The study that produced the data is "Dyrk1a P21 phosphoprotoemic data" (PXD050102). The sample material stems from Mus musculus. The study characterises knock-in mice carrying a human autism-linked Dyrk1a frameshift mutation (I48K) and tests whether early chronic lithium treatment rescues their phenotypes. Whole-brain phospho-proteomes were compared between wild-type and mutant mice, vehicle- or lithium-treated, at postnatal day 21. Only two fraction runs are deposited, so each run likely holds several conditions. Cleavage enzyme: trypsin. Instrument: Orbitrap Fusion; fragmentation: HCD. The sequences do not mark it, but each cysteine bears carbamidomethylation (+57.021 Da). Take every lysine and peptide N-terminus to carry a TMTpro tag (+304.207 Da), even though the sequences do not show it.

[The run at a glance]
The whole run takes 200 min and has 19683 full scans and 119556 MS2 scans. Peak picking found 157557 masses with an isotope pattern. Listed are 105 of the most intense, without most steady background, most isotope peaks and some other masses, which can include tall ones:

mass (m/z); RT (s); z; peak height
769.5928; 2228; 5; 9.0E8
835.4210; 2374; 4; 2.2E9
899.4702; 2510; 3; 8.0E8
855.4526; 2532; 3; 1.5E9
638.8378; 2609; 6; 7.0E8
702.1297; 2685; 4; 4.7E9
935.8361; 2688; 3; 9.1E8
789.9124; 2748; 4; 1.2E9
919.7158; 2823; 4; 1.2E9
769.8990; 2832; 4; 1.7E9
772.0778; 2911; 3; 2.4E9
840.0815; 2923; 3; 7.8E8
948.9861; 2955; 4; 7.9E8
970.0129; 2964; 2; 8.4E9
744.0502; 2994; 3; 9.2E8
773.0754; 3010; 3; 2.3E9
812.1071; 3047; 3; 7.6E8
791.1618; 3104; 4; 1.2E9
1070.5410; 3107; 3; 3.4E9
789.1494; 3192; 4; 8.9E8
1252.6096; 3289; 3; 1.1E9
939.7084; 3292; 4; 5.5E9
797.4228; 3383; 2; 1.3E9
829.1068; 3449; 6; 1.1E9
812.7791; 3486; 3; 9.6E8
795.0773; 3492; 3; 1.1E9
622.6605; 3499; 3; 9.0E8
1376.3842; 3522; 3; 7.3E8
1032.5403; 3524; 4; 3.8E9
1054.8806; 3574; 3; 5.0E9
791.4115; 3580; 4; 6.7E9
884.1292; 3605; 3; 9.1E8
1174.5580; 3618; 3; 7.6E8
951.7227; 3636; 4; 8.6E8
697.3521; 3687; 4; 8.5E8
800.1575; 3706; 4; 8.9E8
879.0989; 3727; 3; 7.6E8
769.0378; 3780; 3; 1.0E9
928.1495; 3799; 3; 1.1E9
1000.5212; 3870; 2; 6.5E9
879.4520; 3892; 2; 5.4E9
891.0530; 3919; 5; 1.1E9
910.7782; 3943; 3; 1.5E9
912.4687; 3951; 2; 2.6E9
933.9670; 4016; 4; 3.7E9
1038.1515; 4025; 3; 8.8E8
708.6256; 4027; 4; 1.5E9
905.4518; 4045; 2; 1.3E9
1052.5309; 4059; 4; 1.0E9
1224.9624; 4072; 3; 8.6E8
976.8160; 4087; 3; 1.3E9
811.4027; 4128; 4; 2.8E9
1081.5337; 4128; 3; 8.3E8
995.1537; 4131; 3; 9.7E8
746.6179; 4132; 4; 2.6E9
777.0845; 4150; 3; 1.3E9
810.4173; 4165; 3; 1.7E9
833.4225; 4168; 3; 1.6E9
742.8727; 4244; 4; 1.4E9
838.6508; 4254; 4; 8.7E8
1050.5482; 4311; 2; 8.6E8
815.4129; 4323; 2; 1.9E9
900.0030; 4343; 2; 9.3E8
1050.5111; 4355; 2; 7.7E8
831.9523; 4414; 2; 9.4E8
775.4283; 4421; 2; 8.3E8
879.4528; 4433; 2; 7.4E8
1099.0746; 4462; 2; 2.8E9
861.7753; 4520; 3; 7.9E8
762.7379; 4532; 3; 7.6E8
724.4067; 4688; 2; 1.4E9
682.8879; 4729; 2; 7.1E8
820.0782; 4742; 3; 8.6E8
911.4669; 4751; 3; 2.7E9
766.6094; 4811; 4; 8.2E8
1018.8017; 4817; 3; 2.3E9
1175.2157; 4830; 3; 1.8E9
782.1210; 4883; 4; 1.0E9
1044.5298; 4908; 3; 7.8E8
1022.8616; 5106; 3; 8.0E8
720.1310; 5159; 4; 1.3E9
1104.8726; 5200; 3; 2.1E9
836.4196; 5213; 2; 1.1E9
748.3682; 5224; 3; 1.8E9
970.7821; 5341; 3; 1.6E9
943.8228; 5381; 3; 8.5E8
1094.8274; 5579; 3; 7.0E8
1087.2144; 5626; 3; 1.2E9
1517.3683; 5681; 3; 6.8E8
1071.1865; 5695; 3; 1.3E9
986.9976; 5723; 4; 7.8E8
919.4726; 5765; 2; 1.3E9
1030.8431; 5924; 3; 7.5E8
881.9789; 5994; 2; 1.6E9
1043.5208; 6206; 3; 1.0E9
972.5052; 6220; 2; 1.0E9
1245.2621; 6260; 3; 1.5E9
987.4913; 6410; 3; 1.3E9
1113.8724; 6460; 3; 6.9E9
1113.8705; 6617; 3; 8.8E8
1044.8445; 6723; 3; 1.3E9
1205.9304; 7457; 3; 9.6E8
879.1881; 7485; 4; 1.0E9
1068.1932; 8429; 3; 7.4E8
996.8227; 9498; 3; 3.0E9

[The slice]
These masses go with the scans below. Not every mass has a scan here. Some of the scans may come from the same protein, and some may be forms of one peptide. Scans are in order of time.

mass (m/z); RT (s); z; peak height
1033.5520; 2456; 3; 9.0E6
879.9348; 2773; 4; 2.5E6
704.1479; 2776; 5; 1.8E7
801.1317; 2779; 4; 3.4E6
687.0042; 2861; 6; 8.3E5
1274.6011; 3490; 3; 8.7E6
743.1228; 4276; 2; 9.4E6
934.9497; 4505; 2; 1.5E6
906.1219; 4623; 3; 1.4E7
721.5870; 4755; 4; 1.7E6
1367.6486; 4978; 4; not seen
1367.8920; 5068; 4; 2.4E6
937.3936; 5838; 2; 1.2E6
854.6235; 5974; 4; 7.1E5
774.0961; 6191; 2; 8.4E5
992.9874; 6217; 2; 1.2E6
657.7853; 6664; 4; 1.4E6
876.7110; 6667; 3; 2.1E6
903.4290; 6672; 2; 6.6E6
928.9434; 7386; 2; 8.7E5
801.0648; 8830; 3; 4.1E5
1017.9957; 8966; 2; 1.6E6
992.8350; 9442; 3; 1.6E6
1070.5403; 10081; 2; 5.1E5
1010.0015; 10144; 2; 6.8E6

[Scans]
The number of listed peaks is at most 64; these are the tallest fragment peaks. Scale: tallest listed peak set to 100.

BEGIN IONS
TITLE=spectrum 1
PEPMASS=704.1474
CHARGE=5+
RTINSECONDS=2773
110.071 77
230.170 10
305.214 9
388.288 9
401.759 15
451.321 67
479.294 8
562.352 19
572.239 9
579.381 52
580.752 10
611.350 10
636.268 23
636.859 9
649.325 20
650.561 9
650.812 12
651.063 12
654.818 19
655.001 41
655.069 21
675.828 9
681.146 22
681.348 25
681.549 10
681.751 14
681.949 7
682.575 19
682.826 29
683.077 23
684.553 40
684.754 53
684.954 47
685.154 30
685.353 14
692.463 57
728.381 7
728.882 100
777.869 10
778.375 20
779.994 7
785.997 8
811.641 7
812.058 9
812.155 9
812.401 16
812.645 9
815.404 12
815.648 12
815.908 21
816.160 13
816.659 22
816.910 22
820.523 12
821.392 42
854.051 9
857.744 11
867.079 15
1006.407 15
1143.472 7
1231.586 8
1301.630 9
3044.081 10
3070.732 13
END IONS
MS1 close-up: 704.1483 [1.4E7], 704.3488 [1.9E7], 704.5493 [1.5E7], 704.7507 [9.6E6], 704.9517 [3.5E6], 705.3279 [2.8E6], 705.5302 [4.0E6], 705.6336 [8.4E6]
Shortlist:
#1 KYQEDS(ph)DPERSDYEEHQLQK 90%
Protein: RNA demethylase ALKBH5 (Alkbh5, Q3TSG4)
Fragment matches: 110.071 imm(H); 305.214 cleaved tag; 451.321 y1; 479.294 y5^2+; 562.352 y2-NH3; 579.381 y2; 636.859 b5^2+; 655.001 y13^3+; 684.553 prec-H3PO4^5+; 684.754 prec-H3PO4^5+ isotope; 684.954 prec-H3PO4^5+ 2nd isotope; 685.154 prec-H3PO4^5+ 3rd isotope; 692.463 y3; 728.882 b7-H3PO4^2+; 777.869 b7^2+; 820.523 y4; 854.051 b15^3+; 1231.586 b15-H3PO4^2+

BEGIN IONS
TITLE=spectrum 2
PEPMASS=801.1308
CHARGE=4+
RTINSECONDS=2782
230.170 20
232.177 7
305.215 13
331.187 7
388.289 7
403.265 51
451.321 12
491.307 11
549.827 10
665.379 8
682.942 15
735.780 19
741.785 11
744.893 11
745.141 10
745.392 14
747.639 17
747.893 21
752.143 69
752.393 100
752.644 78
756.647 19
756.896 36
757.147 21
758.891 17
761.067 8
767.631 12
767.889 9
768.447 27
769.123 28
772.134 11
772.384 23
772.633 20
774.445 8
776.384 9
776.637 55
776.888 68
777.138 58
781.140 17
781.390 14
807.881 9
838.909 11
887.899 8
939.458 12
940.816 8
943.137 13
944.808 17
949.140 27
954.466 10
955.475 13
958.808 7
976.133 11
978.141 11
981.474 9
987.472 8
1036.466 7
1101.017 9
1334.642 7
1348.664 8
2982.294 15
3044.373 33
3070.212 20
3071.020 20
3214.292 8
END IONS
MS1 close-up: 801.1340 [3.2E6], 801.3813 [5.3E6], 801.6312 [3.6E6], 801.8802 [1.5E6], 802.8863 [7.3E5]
Shortlist:
#1 KS(ph)YESSEDCPEAASS(ph)PTRK 80%
#2 KS(ph)YESSEDCPEAAS(ph)SPTRK 10%
The doubt is over which residue is modified.
Protein: RNA demethylase ALKBH5 (Alkbh5, Q3TSG4)
Fragment matches, assuming the first: 305.215 cleaved tag; 403.265 y4^2+; 451.321 y1; 549.827 b4-H3PO4^2+; 665.379 y10-H3PO4^2+; 745.392 y11-H3PO4^2+; 758.891 b8-H3PO4^2+; 776.637 prec-H3PO4^4+; 776.888 prec-H3PO4^4+ isotope; 777.138 prec-H3PO4^4+ 2nd isotope; 807.881 b8^2+; 838.909 b9-H3PO4^2+; 887.899 b9^2+; 954.466 y15-H3PO4^2+; 987.472 b12-H3PO4^2+; 1036.466 b12^2+

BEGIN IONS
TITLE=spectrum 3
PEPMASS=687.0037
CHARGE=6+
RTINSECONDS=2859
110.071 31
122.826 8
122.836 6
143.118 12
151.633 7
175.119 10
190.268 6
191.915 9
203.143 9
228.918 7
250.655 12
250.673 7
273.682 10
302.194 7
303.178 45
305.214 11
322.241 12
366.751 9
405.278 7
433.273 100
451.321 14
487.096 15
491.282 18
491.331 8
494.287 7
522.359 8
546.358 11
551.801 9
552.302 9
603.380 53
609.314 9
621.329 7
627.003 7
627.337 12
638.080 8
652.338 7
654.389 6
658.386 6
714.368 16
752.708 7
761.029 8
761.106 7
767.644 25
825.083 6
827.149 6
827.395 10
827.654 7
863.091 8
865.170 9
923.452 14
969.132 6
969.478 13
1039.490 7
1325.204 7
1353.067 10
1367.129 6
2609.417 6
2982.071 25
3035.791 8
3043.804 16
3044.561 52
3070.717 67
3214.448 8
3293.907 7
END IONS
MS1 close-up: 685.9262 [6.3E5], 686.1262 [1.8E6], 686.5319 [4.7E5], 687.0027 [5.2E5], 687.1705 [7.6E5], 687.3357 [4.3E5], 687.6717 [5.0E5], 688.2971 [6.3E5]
Shortlist:
#1 QLGLSSSHHS(ph)LDNTDFDNKDDDKHDQR 25%
#2 QLGLS(ph)SSHHSLDNTDFDNKDDDKHDQR 20%
#3 QLGLSSS(ph)HHSLDNTDFDNKDDDKHDQR 20%
#4 QLGLSS(ph)SHHSLDNTDFDNKDDDKHDQR 15%
The doubt is over which residue is modified.
Protein: Protein unc-79 homolog (Unc79, Q0KK59)
Fragment matches, assuming the first: 110.071 imm(H); 175.119 y1; 303.178 y2; 305.214 cleaved tag; 405.278 a1; 433.273 b1; 494.287 y5^2+; 546.358 b2; 551.801 y6^2+; 552.302 y6^2+ isotope; 603.380 b3; 609.314 y7^2+; 627.003 y10^3+; 627.337 y10^3+ isotope; 714.368 y12^3+; 752.708 y13^3+

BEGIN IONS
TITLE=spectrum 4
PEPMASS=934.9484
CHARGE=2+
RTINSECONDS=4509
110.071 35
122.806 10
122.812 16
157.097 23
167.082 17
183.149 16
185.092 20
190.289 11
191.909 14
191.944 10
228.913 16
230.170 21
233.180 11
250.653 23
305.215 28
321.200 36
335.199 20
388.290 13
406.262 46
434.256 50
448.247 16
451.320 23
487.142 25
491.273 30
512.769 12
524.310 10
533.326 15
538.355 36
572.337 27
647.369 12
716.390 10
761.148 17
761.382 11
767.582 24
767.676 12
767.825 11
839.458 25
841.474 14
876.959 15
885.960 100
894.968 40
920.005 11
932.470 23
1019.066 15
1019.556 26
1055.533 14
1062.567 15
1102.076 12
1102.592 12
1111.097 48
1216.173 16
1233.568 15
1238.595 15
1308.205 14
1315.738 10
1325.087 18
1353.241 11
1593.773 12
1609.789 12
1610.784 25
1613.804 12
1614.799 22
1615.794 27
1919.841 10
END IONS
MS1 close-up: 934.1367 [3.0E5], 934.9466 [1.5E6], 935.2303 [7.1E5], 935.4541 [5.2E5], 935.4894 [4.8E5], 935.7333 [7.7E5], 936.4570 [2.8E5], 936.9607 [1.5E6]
Shortlist:
#1 EVNS(ph)TDWDSK 95%
Protein: Charged multivesicular body protein 7 (Chmp7, Q8R1T1)
Fragment matches: 305.215 cleaved tag; 406.262 a1; 434.256 b1; 451.320 y1; 533.326 b2; 538.355 y2; 647.369 b3; 716.390 b4-H3PO4; 839.458 y4; 885.960 prec-H3PO4^2+; 932.470 b6-H3PO4; 1055.533 y6; 1233.568 b8-H3PO4; 1238.595 y8-H3PO4

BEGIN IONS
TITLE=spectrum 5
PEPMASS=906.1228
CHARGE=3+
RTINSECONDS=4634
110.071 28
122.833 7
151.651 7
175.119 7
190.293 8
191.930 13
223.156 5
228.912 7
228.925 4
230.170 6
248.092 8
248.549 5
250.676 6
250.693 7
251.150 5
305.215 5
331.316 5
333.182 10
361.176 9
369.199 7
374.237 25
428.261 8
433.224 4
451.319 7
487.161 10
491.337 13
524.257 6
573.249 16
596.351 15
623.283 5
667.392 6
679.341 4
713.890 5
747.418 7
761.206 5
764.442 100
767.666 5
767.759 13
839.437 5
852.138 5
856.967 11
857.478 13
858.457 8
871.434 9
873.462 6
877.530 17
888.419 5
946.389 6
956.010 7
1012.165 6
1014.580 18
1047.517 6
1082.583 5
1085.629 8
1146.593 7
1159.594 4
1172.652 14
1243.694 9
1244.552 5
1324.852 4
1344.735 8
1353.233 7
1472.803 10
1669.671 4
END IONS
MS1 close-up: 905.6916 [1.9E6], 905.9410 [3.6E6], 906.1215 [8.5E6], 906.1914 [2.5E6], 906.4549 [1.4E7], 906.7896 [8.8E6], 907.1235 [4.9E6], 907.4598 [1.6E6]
Shortlist:
#1 S(ph)PTM(ox)EQAVQTASAHLPAPAPVGR 98%
Protein: Protein LSM14 homolog A (Lsm14a, Q8K2F8)
Fragment matches: 110.071 imm(H); 175.119 y1; 223.156 internal HL-CO; 251.150 internal HL; 305.215 cleaved tag; 428.261 y4; 596.351 y6; 667.392 y7; 747.418 y8-NH3; 764.442 y8; 871.434 b14-H3PO4^2+; 873.462 prec-H3PO4^3+; 877.530 y9; 946.389 b5; 1014.580 y10; 1047.517 b7-H3PO4; 1085.629 y11; 1172.652 y12; 1243.694 y13; 1244.552 b8; 1344.735 y14; 1472.803 y15

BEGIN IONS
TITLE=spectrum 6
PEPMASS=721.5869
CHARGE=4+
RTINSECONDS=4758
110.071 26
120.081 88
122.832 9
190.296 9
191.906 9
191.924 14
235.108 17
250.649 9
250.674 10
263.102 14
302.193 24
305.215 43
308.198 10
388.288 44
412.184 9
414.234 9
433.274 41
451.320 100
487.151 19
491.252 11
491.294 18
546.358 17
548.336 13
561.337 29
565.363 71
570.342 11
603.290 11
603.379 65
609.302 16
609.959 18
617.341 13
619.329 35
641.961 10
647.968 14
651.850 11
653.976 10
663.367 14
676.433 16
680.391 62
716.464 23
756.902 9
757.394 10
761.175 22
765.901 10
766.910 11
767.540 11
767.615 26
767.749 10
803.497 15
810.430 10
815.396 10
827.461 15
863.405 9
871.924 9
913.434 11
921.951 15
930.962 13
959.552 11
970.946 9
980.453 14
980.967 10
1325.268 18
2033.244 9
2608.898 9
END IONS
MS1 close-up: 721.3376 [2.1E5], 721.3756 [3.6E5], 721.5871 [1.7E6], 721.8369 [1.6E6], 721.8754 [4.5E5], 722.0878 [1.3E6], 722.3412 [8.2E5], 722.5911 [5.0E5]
Shortlist:
#1 QLGLSS(ph)SHHS(ph)LDNTDFDNK 55%
#2 QLGLSSS(ph)HHS(ph)LDNTDFDNK 35%
The doubt is over which residue is modified.
Protein: Protein unc-79 homolog (Unc79, Q0KK59)
Fragment matches, assuming the first: 110.071 imm(H); 120.081 imm(F); 235.108 internal DF-CO; 263.102 internal DF; 305.215 cleaved tag; 414.234 y4^2+; 433.274 b1; 451.320 y1; 546.358 b2; 548.336 y2-NH3; 565.363 y2; 603.379 b3; 617.341 b9-H3PO4^2+; 663.367 y3-NH3; 680.391 y3; 716.464 b4; 803.497 b5; 810.430 y4-NH3; 827.461 y4; 959.552 b7-H3PO4

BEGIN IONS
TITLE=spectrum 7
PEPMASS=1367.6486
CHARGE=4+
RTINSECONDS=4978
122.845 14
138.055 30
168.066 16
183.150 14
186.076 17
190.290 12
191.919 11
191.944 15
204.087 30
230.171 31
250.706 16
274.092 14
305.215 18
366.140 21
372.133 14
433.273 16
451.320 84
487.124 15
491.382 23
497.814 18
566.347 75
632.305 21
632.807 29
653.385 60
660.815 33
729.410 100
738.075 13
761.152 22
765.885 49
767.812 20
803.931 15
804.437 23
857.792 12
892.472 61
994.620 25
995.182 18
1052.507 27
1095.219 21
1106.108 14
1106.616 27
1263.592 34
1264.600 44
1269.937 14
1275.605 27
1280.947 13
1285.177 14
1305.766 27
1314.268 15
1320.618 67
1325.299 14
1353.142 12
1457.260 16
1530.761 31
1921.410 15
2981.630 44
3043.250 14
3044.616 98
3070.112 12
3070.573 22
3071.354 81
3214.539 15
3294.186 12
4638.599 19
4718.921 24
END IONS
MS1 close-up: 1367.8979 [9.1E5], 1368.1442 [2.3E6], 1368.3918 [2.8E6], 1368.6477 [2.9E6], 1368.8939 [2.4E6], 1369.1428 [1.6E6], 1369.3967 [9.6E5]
Shortlist:
#1 QEKPVNGEDKGDS(ph)GVDTQNSEGNADEEDPLGPNCYYDK 35%
#2 QEKPVNGEDKGDSGVDTQNS(ph)EGNADEEDPLGPNCYYDK 35%
#3 QEKPVNGEDKGDSGVDT(ph)QNSEGNADEEDPLGPNCYYDK 15%
The doubt is over which residue is modified.
Protein: Protein LSM14 homolog A (Lsm14a, Q8K2F8)
Fragment matches, assuming the first: 305.215 cleaved tag; 372.133 internal PNC; 433.273 b1; 451.320 y1; 497.814 b3^2+; 566.347 y2; 632.305 y7^2+; 632.807 y7^2+ isotope; 660.815 y8^2+; 729.410 y3; 765.885 y10^2+; 892.472 y4; 994.620 b3; 1052.507 y5; 1263.592 y7; 1264.600 y7 isotope; 1320.618 y8; 1530.761 y10

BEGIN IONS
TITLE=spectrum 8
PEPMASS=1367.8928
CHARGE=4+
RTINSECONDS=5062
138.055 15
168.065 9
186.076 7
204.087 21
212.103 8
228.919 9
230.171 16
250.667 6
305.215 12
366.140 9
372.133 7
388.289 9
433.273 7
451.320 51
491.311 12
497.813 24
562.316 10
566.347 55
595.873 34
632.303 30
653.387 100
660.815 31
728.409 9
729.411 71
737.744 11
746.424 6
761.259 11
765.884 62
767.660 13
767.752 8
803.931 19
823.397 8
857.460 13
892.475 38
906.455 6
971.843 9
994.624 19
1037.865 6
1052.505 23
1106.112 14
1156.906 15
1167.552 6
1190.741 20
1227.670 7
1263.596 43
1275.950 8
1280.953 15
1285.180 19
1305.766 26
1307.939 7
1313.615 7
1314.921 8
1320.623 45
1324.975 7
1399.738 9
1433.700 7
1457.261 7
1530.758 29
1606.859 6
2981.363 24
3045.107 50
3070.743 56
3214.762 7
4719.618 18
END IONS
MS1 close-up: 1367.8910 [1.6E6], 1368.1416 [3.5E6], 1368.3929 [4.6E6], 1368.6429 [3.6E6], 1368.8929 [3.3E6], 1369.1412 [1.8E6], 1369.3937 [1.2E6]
Shortlist:
#1 QEKPVN(deam)GEDKGDS(ph)GVDTQNSEGNADEEDPLGPNCYYDK 90%
Protein: Protein LSM14 homolog A (Lsm14a, Q8K2F8)
Fragment matches: 212.103 internal PN; 305.215 cleaved tag; 372.133 internal PNC; 433.273 b1; 451.320 y1; 497.813 b3^2+; 562.316 b2; 566.347 y2; 595.873 b5^2+; 632.303 y7^2+; 653.387 b6^2+; 660.815 y8^2+; 729.411 y3; 737.744 b12^3+; 746.424 b8^2+; 765.884 y10^2+; 803.931 b9^2+; 823.397 y11^2+; 892.475 y4; 994.624 b3; 1052.505 y5; 1106.112 b12^2+; 1190.741 b5; 1263.596 y7; 1305.766 b6; 1320.623 y8; 1433.700 y9; 1530.758 y10; 1606.859 b9

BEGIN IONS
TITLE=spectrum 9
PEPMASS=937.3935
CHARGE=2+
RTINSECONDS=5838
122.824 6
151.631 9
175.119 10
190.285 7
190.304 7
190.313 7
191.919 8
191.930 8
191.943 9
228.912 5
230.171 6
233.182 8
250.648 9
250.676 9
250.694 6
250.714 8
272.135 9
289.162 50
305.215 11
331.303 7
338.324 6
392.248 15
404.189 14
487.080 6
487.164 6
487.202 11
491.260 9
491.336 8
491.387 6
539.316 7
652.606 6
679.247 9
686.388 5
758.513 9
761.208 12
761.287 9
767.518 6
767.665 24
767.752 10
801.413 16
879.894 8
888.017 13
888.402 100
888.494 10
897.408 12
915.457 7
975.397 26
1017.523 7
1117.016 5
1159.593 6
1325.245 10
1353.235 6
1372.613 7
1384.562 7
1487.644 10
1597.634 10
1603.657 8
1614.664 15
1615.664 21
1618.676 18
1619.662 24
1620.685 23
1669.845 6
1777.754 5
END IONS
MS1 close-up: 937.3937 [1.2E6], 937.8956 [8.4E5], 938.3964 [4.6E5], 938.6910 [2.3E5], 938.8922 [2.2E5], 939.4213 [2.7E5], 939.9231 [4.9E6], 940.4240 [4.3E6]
Shortlist:
#1 SFFDNIS(ph)CDDNR 99%
Protein: Protein LSM14 homolog A (Lsm14a, Q8K2F8)
Fragment matches: 175.119 y1; 272.135 y2-NH3; 289.162 y2; 305.215 cleaved tag; 392.248 b1; 404.189 y3; 539.316 b2; 679.247 y5; 686.388 b3; 801.413 b4; 888.402 prec-H3PO4^2+; 915.457 b5; 975.397 y8-H3PO4; 1372.613 b9-H3PO4; 1384.562 y11-H3PO4; 1487.644 b10-H3PO4

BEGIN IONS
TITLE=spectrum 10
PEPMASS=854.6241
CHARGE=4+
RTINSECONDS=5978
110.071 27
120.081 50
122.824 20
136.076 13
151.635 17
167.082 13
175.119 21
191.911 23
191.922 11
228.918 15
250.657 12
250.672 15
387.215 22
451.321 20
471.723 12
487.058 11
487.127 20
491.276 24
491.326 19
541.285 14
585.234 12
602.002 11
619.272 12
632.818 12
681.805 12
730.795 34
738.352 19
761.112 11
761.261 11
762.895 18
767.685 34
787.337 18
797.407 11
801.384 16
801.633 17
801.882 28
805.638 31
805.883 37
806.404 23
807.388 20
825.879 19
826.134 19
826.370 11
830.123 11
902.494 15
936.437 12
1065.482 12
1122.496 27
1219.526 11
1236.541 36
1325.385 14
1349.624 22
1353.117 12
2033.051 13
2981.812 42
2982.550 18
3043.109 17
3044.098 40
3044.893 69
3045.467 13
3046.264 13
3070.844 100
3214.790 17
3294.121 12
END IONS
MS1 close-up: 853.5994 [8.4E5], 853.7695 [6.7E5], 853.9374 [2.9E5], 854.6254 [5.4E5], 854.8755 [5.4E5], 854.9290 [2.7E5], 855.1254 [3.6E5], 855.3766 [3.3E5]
Shortlist:
#1 S(ph)RSSS(ph)AESFGLFSCVINGEEHEQTHR 25%
#2 S(ph)RSS(ph)SAESFGLFSCVINGEEHEQTHR 20%
#3 S(ph)RS(ph)SSAESFGLFSCVINGEEHEQTHR 20%
#4 SRS(ph)SS(ph)AESFGLFSCVINGEEHEQTHR 5%
The doubt is over which residue is modified.
Protein: C-Jun-amino-terminal kinase-interacting protein 1 (Mapk8ip1, Q9WVI9), if the peptide is right
Fragment matches, assuming the first: 110.071 imm(H); 120.081 imm(F); 175.119 y1; 471.723 b6-H3PO4^2+; 541.285 y4; 585.234 b7^2+; 681.805 b10-H3PO4^2+; 730.795 b10^2+; 738.352 b11-H3PO4^2+; 787.337 b11^2+; 807.388 y6; 936.437 y7; 1065.482 y8; 1122.496 y9; 1236.541 y10; 1349.624 y11

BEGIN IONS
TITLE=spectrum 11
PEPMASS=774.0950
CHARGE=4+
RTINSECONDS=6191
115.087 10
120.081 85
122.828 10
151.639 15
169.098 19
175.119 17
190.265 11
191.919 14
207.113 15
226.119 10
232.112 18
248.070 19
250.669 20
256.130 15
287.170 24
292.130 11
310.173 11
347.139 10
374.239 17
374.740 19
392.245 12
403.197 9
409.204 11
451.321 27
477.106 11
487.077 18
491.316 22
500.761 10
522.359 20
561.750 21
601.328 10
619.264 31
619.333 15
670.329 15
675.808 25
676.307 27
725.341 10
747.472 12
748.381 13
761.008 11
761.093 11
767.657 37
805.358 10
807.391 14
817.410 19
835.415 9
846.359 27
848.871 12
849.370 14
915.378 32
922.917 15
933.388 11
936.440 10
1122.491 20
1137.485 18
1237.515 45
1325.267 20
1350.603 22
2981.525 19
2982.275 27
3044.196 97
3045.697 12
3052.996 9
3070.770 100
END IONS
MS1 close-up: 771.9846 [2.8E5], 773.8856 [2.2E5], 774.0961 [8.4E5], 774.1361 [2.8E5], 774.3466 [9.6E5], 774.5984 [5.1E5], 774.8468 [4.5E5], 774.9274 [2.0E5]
Shortlist:
#1 SS(ph)SAESFGLFSCVIN(deam)GEEHEQTHR 90%
Protein: C-Jun-amino-terminal kinase-interacting protein 1 (Mapk8ip1, Q9WVI9)
Fragment matches: 120.081 imm(F); 175.119 y1; 207.113 y3^2+; 292.130 internal SFG; 347.139 internal SCV; 392.245 b1; 561.750 y9^2+; 619.264 y10^2+; 619.333 b4-H3PO4; 670.329 y5; 675.808 y11^2+; 676.307 y11^2+ isotope; 725.341 y12^2+; 748.381 b5-H3PO4; 805.358 y13^2+; 807.391 y6; 835.415 b6-H3PO4; 846.359 b5; 848.871 y14^2+; 849.370 y14^2+ isotope; 915.378 b6-H2O; 933.388 b6; 936.440 y7; 1122.491 y9; 1137.485 b8; 1237.515 y10; 1350.603 y11

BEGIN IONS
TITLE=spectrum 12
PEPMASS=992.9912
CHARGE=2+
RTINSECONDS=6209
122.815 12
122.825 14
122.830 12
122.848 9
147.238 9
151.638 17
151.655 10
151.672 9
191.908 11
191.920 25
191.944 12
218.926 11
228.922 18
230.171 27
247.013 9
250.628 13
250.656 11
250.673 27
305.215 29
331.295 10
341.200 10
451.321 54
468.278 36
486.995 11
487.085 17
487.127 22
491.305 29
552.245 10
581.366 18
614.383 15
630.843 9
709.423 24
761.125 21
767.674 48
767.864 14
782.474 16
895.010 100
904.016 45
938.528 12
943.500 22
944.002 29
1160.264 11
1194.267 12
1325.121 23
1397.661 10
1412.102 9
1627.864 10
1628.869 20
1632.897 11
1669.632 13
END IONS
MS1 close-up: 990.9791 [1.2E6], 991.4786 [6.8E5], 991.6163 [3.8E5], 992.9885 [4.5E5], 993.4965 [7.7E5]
Shortlist:
#1 YLQTQS(ph)S(ph)VYK 90%
#2 YLQT(ph)QSS(ph)VYK 5%
The doubt is over which residue is modified.
Protein: Substance-P receptor (Tacr1, P30548)
Fragment matches, assuming the first: 305.215 cleaved tag; 451.321 y1; 468.278 b1; 581.366 b2; 614.383 y2; 709.423 b3; 782.474 y4-H3PO4; 938.528 b5; 944.002 prec-H3PO4^2+

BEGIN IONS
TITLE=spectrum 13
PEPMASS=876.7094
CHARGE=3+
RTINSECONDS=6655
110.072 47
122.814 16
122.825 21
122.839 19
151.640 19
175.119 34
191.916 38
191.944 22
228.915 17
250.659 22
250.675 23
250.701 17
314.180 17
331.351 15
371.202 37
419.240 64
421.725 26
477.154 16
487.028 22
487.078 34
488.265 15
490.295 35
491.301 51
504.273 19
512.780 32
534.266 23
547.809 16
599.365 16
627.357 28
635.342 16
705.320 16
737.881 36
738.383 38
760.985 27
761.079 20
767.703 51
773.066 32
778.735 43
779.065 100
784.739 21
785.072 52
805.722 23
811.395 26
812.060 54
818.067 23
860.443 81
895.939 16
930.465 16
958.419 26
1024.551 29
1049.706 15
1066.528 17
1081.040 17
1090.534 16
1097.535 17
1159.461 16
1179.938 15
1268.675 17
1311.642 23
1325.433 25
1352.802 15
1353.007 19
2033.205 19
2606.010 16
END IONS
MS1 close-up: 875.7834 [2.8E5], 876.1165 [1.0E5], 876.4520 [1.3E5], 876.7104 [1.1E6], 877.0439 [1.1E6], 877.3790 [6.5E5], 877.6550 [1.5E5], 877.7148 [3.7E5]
Shortlist:
#1 GQHNTLS(ph)PFHS(ph)PFQS(ph)PFR 90%
Protein: Protein unc-79 homolog (Unc79, Q0KK59)
Fragment matches: 110.072 imm(H); 175.119 y1; 314.180 b3^2+; 371.202 b4^2+; 419.240 y3; 421.725 b5^2+; 488.265 y4-H3PO4; 490.295 b2; 512.780 b7-H3PO4^2+; 627.357 b3; 860.443 y7-H3PO4; 958.419 y7; 1024.551 b7-H3PO4; 1268.675 b9-H3PO4

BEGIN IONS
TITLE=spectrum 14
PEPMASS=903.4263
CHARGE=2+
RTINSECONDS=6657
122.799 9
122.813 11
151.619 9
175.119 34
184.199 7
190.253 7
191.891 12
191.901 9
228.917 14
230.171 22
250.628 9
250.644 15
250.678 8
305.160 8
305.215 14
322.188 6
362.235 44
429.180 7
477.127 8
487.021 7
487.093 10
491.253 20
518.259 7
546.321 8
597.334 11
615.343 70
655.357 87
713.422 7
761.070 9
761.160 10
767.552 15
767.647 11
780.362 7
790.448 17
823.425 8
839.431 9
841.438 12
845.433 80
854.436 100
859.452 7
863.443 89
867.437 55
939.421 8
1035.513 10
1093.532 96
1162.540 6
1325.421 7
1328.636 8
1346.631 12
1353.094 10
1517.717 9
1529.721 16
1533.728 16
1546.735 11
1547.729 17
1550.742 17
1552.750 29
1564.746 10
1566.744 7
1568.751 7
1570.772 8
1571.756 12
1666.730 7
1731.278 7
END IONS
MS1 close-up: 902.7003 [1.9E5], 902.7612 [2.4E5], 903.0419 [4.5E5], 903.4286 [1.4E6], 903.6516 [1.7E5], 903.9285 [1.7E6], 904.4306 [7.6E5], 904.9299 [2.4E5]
Shortlist:
#1 GPSS(ph)PEPDFSVFR 99%
Protein: Cadherin-22 (Cdh22, Q9WTP5)
Fragment matches: 175.119 y1; 305.160 y2-NH3; 305.215 cleaved tag; 322.188 y2; 362.235 b1; 546.321 b3; 615.343 b4-H3PO4; 655.357 y5; 841.438 b6-H3PO4; 854.436 prec-H3PO4^2+; 867.437 y7; 939.421 b6; 1093.532 y9; 1346.631 y12-H3PO4

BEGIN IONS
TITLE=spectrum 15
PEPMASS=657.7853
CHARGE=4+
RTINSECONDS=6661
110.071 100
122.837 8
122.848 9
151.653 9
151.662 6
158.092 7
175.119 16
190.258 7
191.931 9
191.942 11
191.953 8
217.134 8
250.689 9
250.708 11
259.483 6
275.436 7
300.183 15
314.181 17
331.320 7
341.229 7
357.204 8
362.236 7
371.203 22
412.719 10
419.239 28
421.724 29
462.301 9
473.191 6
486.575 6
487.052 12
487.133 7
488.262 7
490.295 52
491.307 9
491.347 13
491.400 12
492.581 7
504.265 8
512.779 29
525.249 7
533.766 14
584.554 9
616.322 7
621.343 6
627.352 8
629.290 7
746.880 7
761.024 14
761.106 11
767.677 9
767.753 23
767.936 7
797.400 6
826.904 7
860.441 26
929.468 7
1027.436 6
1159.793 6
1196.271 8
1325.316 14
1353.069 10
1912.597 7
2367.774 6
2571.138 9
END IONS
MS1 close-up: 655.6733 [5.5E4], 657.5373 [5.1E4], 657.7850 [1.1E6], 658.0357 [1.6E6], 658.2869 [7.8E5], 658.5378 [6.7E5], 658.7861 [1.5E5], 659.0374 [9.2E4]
The same neutral mass as scan 13, in a different charge state and at about the same time. Recurring here: scan 13's b2, b3, b3^2+, b4^2+, b5^2+, y1 and y3.
Shortlist:
#1 GQHNTLS(ph)PFHS(ph)PFQS(ph)PFR 90%
#2 GQHNT(ph)LSPFHS(ph)PFQS(ph)PFR 5%
The doubt is over which residue is modified.
Protein: Protein unc-79 homolog (Unc79, Q0KK59)
Fragment matches, assuming the first: 110.071 imm(H); 158.092 y1-NH3; 175.119 y1; 314.181 b3^2+; 362.236 b1; 371.203 b4^2+; 412.719 b5-H2O^2+; 419.239 y3; 421.724 b5^2+; 462.301 a2; 488.262 y4-H3PO4; 490.295 b2; 512.779 b7-H3PO4^2+; 616.322 y5-H3PO4; 627.352 b3; 860.441 y7-H3PO4; 1027.436 y8-H3PO4

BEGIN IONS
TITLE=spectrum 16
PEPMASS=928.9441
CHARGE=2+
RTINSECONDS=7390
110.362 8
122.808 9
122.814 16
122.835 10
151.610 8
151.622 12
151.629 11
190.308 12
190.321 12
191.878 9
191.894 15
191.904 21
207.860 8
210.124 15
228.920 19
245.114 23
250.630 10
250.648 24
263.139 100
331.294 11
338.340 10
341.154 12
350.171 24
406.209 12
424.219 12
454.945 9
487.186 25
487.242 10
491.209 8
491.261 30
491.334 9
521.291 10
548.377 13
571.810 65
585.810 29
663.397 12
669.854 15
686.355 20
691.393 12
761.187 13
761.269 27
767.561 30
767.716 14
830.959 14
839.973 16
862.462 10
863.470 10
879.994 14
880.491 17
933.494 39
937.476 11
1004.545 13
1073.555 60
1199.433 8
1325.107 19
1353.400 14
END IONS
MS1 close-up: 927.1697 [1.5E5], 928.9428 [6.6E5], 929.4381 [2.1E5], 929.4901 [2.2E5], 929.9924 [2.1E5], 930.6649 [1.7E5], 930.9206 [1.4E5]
Shortlist:
#1 ESGLGGGAAS(ph)PPAASPF 99%
Protein: C-Jun-amino-terminal kinase-interacting protein 1 (Mapk8ip1, Q9WVI9)
Fragment matches: 263.139 y2; 350.171 y3; 424.219 internal PPAAS; 521.291 b2; 663.397 a4; 686.355 y7; 691.393 b4; 862.462 b7; 863.470 b7 isotope; 933.494 b8; 1004.545 b9; 1073.555 b10-H3PO4

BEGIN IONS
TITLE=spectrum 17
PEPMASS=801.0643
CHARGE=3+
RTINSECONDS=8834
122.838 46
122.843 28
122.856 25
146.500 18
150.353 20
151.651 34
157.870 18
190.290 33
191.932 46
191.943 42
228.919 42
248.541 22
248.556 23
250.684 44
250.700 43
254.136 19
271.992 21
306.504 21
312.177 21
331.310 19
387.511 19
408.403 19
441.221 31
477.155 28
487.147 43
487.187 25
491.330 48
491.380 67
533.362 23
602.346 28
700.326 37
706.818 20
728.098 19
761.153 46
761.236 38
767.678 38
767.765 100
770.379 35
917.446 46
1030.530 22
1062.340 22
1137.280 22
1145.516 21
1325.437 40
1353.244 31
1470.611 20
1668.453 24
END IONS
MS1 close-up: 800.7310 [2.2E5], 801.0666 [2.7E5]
Shortlist:
#1 S(ph)LDIGNADSLLFTLDEHR as its M+1 isotope 80%
#2 S(ph)LDIGN(deam)ADSLLFTLDEHR 5%
The extra dalton could be deamidation or an isotope peak.
Protein: Protein unc-79 homolog (Unc79, Q0KK59)
Fragment matches, assuming the first: 312.177 y2; 441.221 y3; 602.346 b3-H3PO4; 700.326 b3; 770.379 y6; 917.446 y7; 1030.530 y8

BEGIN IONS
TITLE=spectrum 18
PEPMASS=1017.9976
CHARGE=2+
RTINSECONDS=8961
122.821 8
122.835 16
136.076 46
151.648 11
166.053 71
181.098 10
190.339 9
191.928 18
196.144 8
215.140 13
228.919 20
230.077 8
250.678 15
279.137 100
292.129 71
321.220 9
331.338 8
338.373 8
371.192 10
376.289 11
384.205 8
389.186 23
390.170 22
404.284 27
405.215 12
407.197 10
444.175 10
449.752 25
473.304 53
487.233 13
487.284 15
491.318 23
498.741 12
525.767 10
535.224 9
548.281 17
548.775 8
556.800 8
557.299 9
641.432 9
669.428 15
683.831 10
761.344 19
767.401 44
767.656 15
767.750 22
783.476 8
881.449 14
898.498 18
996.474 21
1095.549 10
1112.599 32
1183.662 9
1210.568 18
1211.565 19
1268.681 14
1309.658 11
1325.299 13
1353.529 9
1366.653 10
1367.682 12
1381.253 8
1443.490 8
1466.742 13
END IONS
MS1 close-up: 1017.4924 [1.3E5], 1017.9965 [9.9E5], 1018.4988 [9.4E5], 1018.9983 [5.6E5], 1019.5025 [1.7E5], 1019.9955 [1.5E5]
Shortlist:
#1 VS(ph)PVNDVDVGVYQLM(ox) 99%
Protein: Charged multivesicular body protein 7 (Chmp7, Q8R1T1)
Fragment matches: 136.076 imm(Y); 166.053 y1; 215.140 y2-CH4SO; 230.077 internal ND; 279.137 y2; 292.129 internal YQ; 371.192 internal VDVG; 376.289 a1; 389.186 y3-H2O; 390.170 y3-NH3; 404.284 b1; 405.215 internal YQL; 407.197 y3; 444.175 internal NDVD; 473.304 b2-H3PO4; 669.428 b4-H3PO4; 767.401 b4; 783.476 b5-H3PO4; 881.449 b5; 898.498 b6-H3PO4; 996.474 b6; 1095.549 b7; 1112.599 b8-H3PO4; 1210.568 b8; 1211.565 b8 isotope; 1268.681 b10-H3PO4; 1366.653 b10

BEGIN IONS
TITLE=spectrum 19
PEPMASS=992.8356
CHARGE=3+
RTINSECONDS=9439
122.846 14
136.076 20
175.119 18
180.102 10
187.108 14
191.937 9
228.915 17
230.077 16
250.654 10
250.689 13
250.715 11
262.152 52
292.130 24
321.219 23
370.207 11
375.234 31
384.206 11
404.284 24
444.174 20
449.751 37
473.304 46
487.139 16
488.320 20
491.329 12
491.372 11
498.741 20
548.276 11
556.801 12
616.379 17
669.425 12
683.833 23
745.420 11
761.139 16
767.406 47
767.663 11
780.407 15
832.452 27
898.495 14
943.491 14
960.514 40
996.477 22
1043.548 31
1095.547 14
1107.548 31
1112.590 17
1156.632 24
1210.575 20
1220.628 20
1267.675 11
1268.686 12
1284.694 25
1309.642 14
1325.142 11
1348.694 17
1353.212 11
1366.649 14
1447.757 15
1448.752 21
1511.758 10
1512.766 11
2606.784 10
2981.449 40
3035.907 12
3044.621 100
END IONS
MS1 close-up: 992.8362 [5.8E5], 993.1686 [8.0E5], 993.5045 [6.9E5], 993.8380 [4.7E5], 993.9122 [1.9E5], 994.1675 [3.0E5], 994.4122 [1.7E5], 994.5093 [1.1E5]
Against scan 18, this peptide measures about 941.50 Da heavier. The peaks in common include that scan's b1, b4, b6, b7, b8 and b10. Moved by the same mass: that scan's y1 to 1107.548 (y9 here), y2 to 1220.628 (y10 here), y3 to 1348.694 (y11 here).
Shortlist:
#1 VS(ph)PVNDVDVGVYQLM(ox)QSEQLLSR 99%
Protein: Charged multivesicular body protein 7 (Chmp7, Q8R1T1)
Fragment matches: 136.076 imm(Y); 175.119 y1; 230.077 internal ND; 262.152 y2; 292.130 internal YQ; 375.234 y3; 404.284 b1; 444.174 internal NDVD; 473.304 b2-H3PO4; 488.320 y4; 616.379 y5; 669.425 b4-H3PO4; 745.420 y6; 767.406 b4; 832.452 y7; 898.495 b6-H3PO4; 943.491 y8-NH3; 960.514 y8; 996.477 b6; 1043.548 y9-CH4SO; 1095.547 b7; 1107.548 y9; 1112.590 b8-H3PO4; 1156.632 y10-CH4SO; 1210.575 b8; 1220.628 y10; 1268.686 b10-H3PO4; 1284.694 y11-CH4SO; 1309.642 b9; 1348.694 y11; 1366.649 b10; 1447.757 y12-CH4SO; 1448.752 y12-CH4SO isotope; 1511.758 y12; 1512.766 y12 isotope

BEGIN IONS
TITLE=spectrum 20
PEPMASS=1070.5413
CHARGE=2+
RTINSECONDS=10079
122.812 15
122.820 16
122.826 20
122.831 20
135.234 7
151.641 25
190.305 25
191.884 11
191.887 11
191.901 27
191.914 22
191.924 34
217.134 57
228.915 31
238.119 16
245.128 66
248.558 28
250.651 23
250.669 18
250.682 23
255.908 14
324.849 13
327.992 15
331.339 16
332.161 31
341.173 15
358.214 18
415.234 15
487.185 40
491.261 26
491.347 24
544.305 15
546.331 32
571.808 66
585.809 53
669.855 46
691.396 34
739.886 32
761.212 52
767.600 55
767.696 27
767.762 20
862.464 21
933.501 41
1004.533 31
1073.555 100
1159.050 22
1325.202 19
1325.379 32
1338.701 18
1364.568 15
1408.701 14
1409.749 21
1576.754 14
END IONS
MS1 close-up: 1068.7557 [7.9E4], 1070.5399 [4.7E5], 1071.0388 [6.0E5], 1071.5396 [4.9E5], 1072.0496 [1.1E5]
Compared with scan 16, this peptide measures about 283.19 Da heavier. Shared peaks include that scan's b4, b7, b8 and b9. Moved by the same mass: scan 16's y2 to 546.331 (y5 here).
Shortlist:
#1 ESGLGGGAAS(ph)PPAASPFLGL 90%
Protein: C-Jun-amino-terminal kinase-interacting protein 1 (Mapk8ip1, Q9WVI9)
Fragment matches: 332.161 internal SPF; 358.214 internal PFL; 415.234 internal PFLG; 546.331 y5; 691.396 b4; 862.464 b7; 933.501 b8; 1004.533 b9; 1073.555 b10-H3PO4; 1338.701 b13-H3PO4; 1409.749 b14-H3PO4

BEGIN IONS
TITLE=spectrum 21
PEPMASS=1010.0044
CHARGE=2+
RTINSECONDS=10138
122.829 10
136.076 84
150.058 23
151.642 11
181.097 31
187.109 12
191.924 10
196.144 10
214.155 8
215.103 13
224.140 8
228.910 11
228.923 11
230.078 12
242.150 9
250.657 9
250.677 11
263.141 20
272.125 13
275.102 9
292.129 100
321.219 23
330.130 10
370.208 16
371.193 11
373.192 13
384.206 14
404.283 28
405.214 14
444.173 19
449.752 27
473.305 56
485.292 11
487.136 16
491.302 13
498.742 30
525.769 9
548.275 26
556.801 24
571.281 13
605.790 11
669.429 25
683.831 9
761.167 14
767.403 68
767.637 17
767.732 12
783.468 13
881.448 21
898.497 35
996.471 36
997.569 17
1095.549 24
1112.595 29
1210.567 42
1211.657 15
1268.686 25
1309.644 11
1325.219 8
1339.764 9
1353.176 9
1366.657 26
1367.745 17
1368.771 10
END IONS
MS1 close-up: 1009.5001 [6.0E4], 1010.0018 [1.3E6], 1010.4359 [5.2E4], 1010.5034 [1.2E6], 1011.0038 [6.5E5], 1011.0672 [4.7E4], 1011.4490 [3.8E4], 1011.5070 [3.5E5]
Compared with scan 18, this peptide measures about 15.99 Da lighter. Recurring here: scan 18's b1, b4, b5, b6, b7, b8 and b10.
Shortlist:
#1 VS(ph)PVNDVDVGVYQLM 99%
Protein: Charged multivesicular body protein 7 (Chmp7, Q8R1T1)
Fragment matches: 136.076 imm(Y); 150.058 y1; 187.109 internal DV-CO; 214.155 internal QL-CO; 215.103 internal DV; 230.078 internal ND; 242.150 internal QL; 263.141 y2; 272.125 internal DVG; 292.129 internal YQ; 330.130 internal DVD; 371.193 internal VDVG; 373.192 y3-H2O; 404.283 b1; 405.214 internal YQL; 444.173 internal NDVD; 473.305 b2-H3PO4; 571.281 b2; 669.429 b4-H3PO4; 767.403 b4; 783.468 b5-H3PO4; 881.448 b5; 898.497 b6-H3PO4; 996.471 b6; 997.569 b7-H3PO4; 1095.549 b7; 1112.595 b8-H3PO4; 1210.567 b8; 1211.657 b9-H3PO4; 1268.686 b10-H3PO4; 1309.644 b9; 1366.657 b10; 1367.745 b11-H3PO4

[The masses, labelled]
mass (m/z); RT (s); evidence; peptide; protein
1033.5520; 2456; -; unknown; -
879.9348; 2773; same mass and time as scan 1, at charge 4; KYQEDS(ph)DPERSDYEEHQLQK; Alkbh5
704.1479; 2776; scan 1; KYQEDS(ph)DPERSDYEEHQLQK; Alkbh5
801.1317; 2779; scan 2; KS(ph)YESSEDCPEAASS(ph)PTRK (site uncertain); Alkbh5
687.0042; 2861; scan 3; QLGLSSSHHS(ph)LDNTDFDNKDDDKHDQR (site uncertain); Unc79
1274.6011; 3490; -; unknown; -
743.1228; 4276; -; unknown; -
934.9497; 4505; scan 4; EVNS(ph)TDWDSK; Chmp7
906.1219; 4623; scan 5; S(ph)PTM(ox)EQAVQTASAHLPAPAPVGR; Lsm14a
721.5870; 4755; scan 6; QLGLSS(ph)SHHS(ph)LDNTDFDNK (site uncertain); Unc79
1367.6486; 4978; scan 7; QEKPVNGEDKGDS(ph)GVDTQNSEGNADEEDPLGPNCYYDK (site uncertain); Lsm14a
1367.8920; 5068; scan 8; QEKPVN(deam)GEDKGDS(ph)GVDTQNSEGNADEEDPLGPNCYYDK; Lsm14a
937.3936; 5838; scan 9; SFFDNIS(ph)CDDNR; Lsm14a
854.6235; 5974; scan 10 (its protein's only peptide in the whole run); S(ph)RSSS(ph)AESFGLFSCVINGEEHEQTHR (only a guess); Mapk8ip1, if the peptide is right (rests on one peptide)
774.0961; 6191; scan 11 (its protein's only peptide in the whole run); SS(ph)SAESFGLFSCVIN(deam)GEEHEQTHR; Mapk8ip1 (rests on one peptide)
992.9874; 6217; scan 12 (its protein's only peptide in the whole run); YLQTQS(ph)S(ph)VYK (site uncertain); Tacr1 (rests on one peptide)
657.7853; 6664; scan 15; GQHNTLS(ph)PFHS(ph)PFQS(ph)PFR (site uncertain); Unc79
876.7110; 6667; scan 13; GQHNTLS(ph)PFHS(ph)PFQS(ph)PFR; Unc79
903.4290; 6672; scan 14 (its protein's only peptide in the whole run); GPSS(ph)PEPDFSVFR; Cdh22 (rests on one peptide)
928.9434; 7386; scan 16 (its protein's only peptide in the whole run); ESGLGGGAAS(ph)PPAASPF; Mapk8ip1 (rests on one peptide)
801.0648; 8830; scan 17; S(ph)LDIGNADSLLFTLDEHR as its M+1 isotope (uncertain); Unc79
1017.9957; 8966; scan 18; VS(ph)PVNDVDVGVYQLM(ox); Chmp7
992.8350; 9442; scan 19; VS(ph)PVNDVDVGVYQLM(ox)QSEQLLSR; Chmp7
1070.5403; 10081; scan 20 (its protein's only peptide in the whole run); ESGLGGGAAS(ph)PPAASPFLGL; Mapk8ip1 (rests on one peptide)
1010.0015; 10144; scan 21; VS(ph)PVNDVDVGVYQLM; Chmp7

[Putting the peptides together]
- Scans 1 and 2: 2 peptides of RNA demethylase ALKBH5 (Alkbh5, Q3TSG4). These scans cover residues 60-79 and 371-389 of its 395 residues.
- Scans 3, 6, 13, 15 and 17: 4 peptides of Protein unc-79 homolog (Unc79, Q0KK59). These scans cover residues 472-498, 748-765 and 1501-1518 of its 2596 residues.
- Scans 4, 18, 19 and 21: 3 peptides of Charged multivesicular body protein 7 (Chmp7, Q8R1T1). These scans cover residues 43-52 and 231-253 of its 451 residues.
- Scans 5, 7, 8 and 9: 3 peptides of Protein LSM14 homolog A (Lsm14a, Q8K2F8). These scans cover residues 192-214, 327-364 and 367-378 of its 462 residues.
- Scans 11, 16 and 20: 3 peptides of C-Jun-amino-terminal kinase-interacting protein 1 (Mapk8ip1, Q9WVI9). These scans cover residues 5-24 and 467-490 of its 707 residues. Scan 10 may belong here too.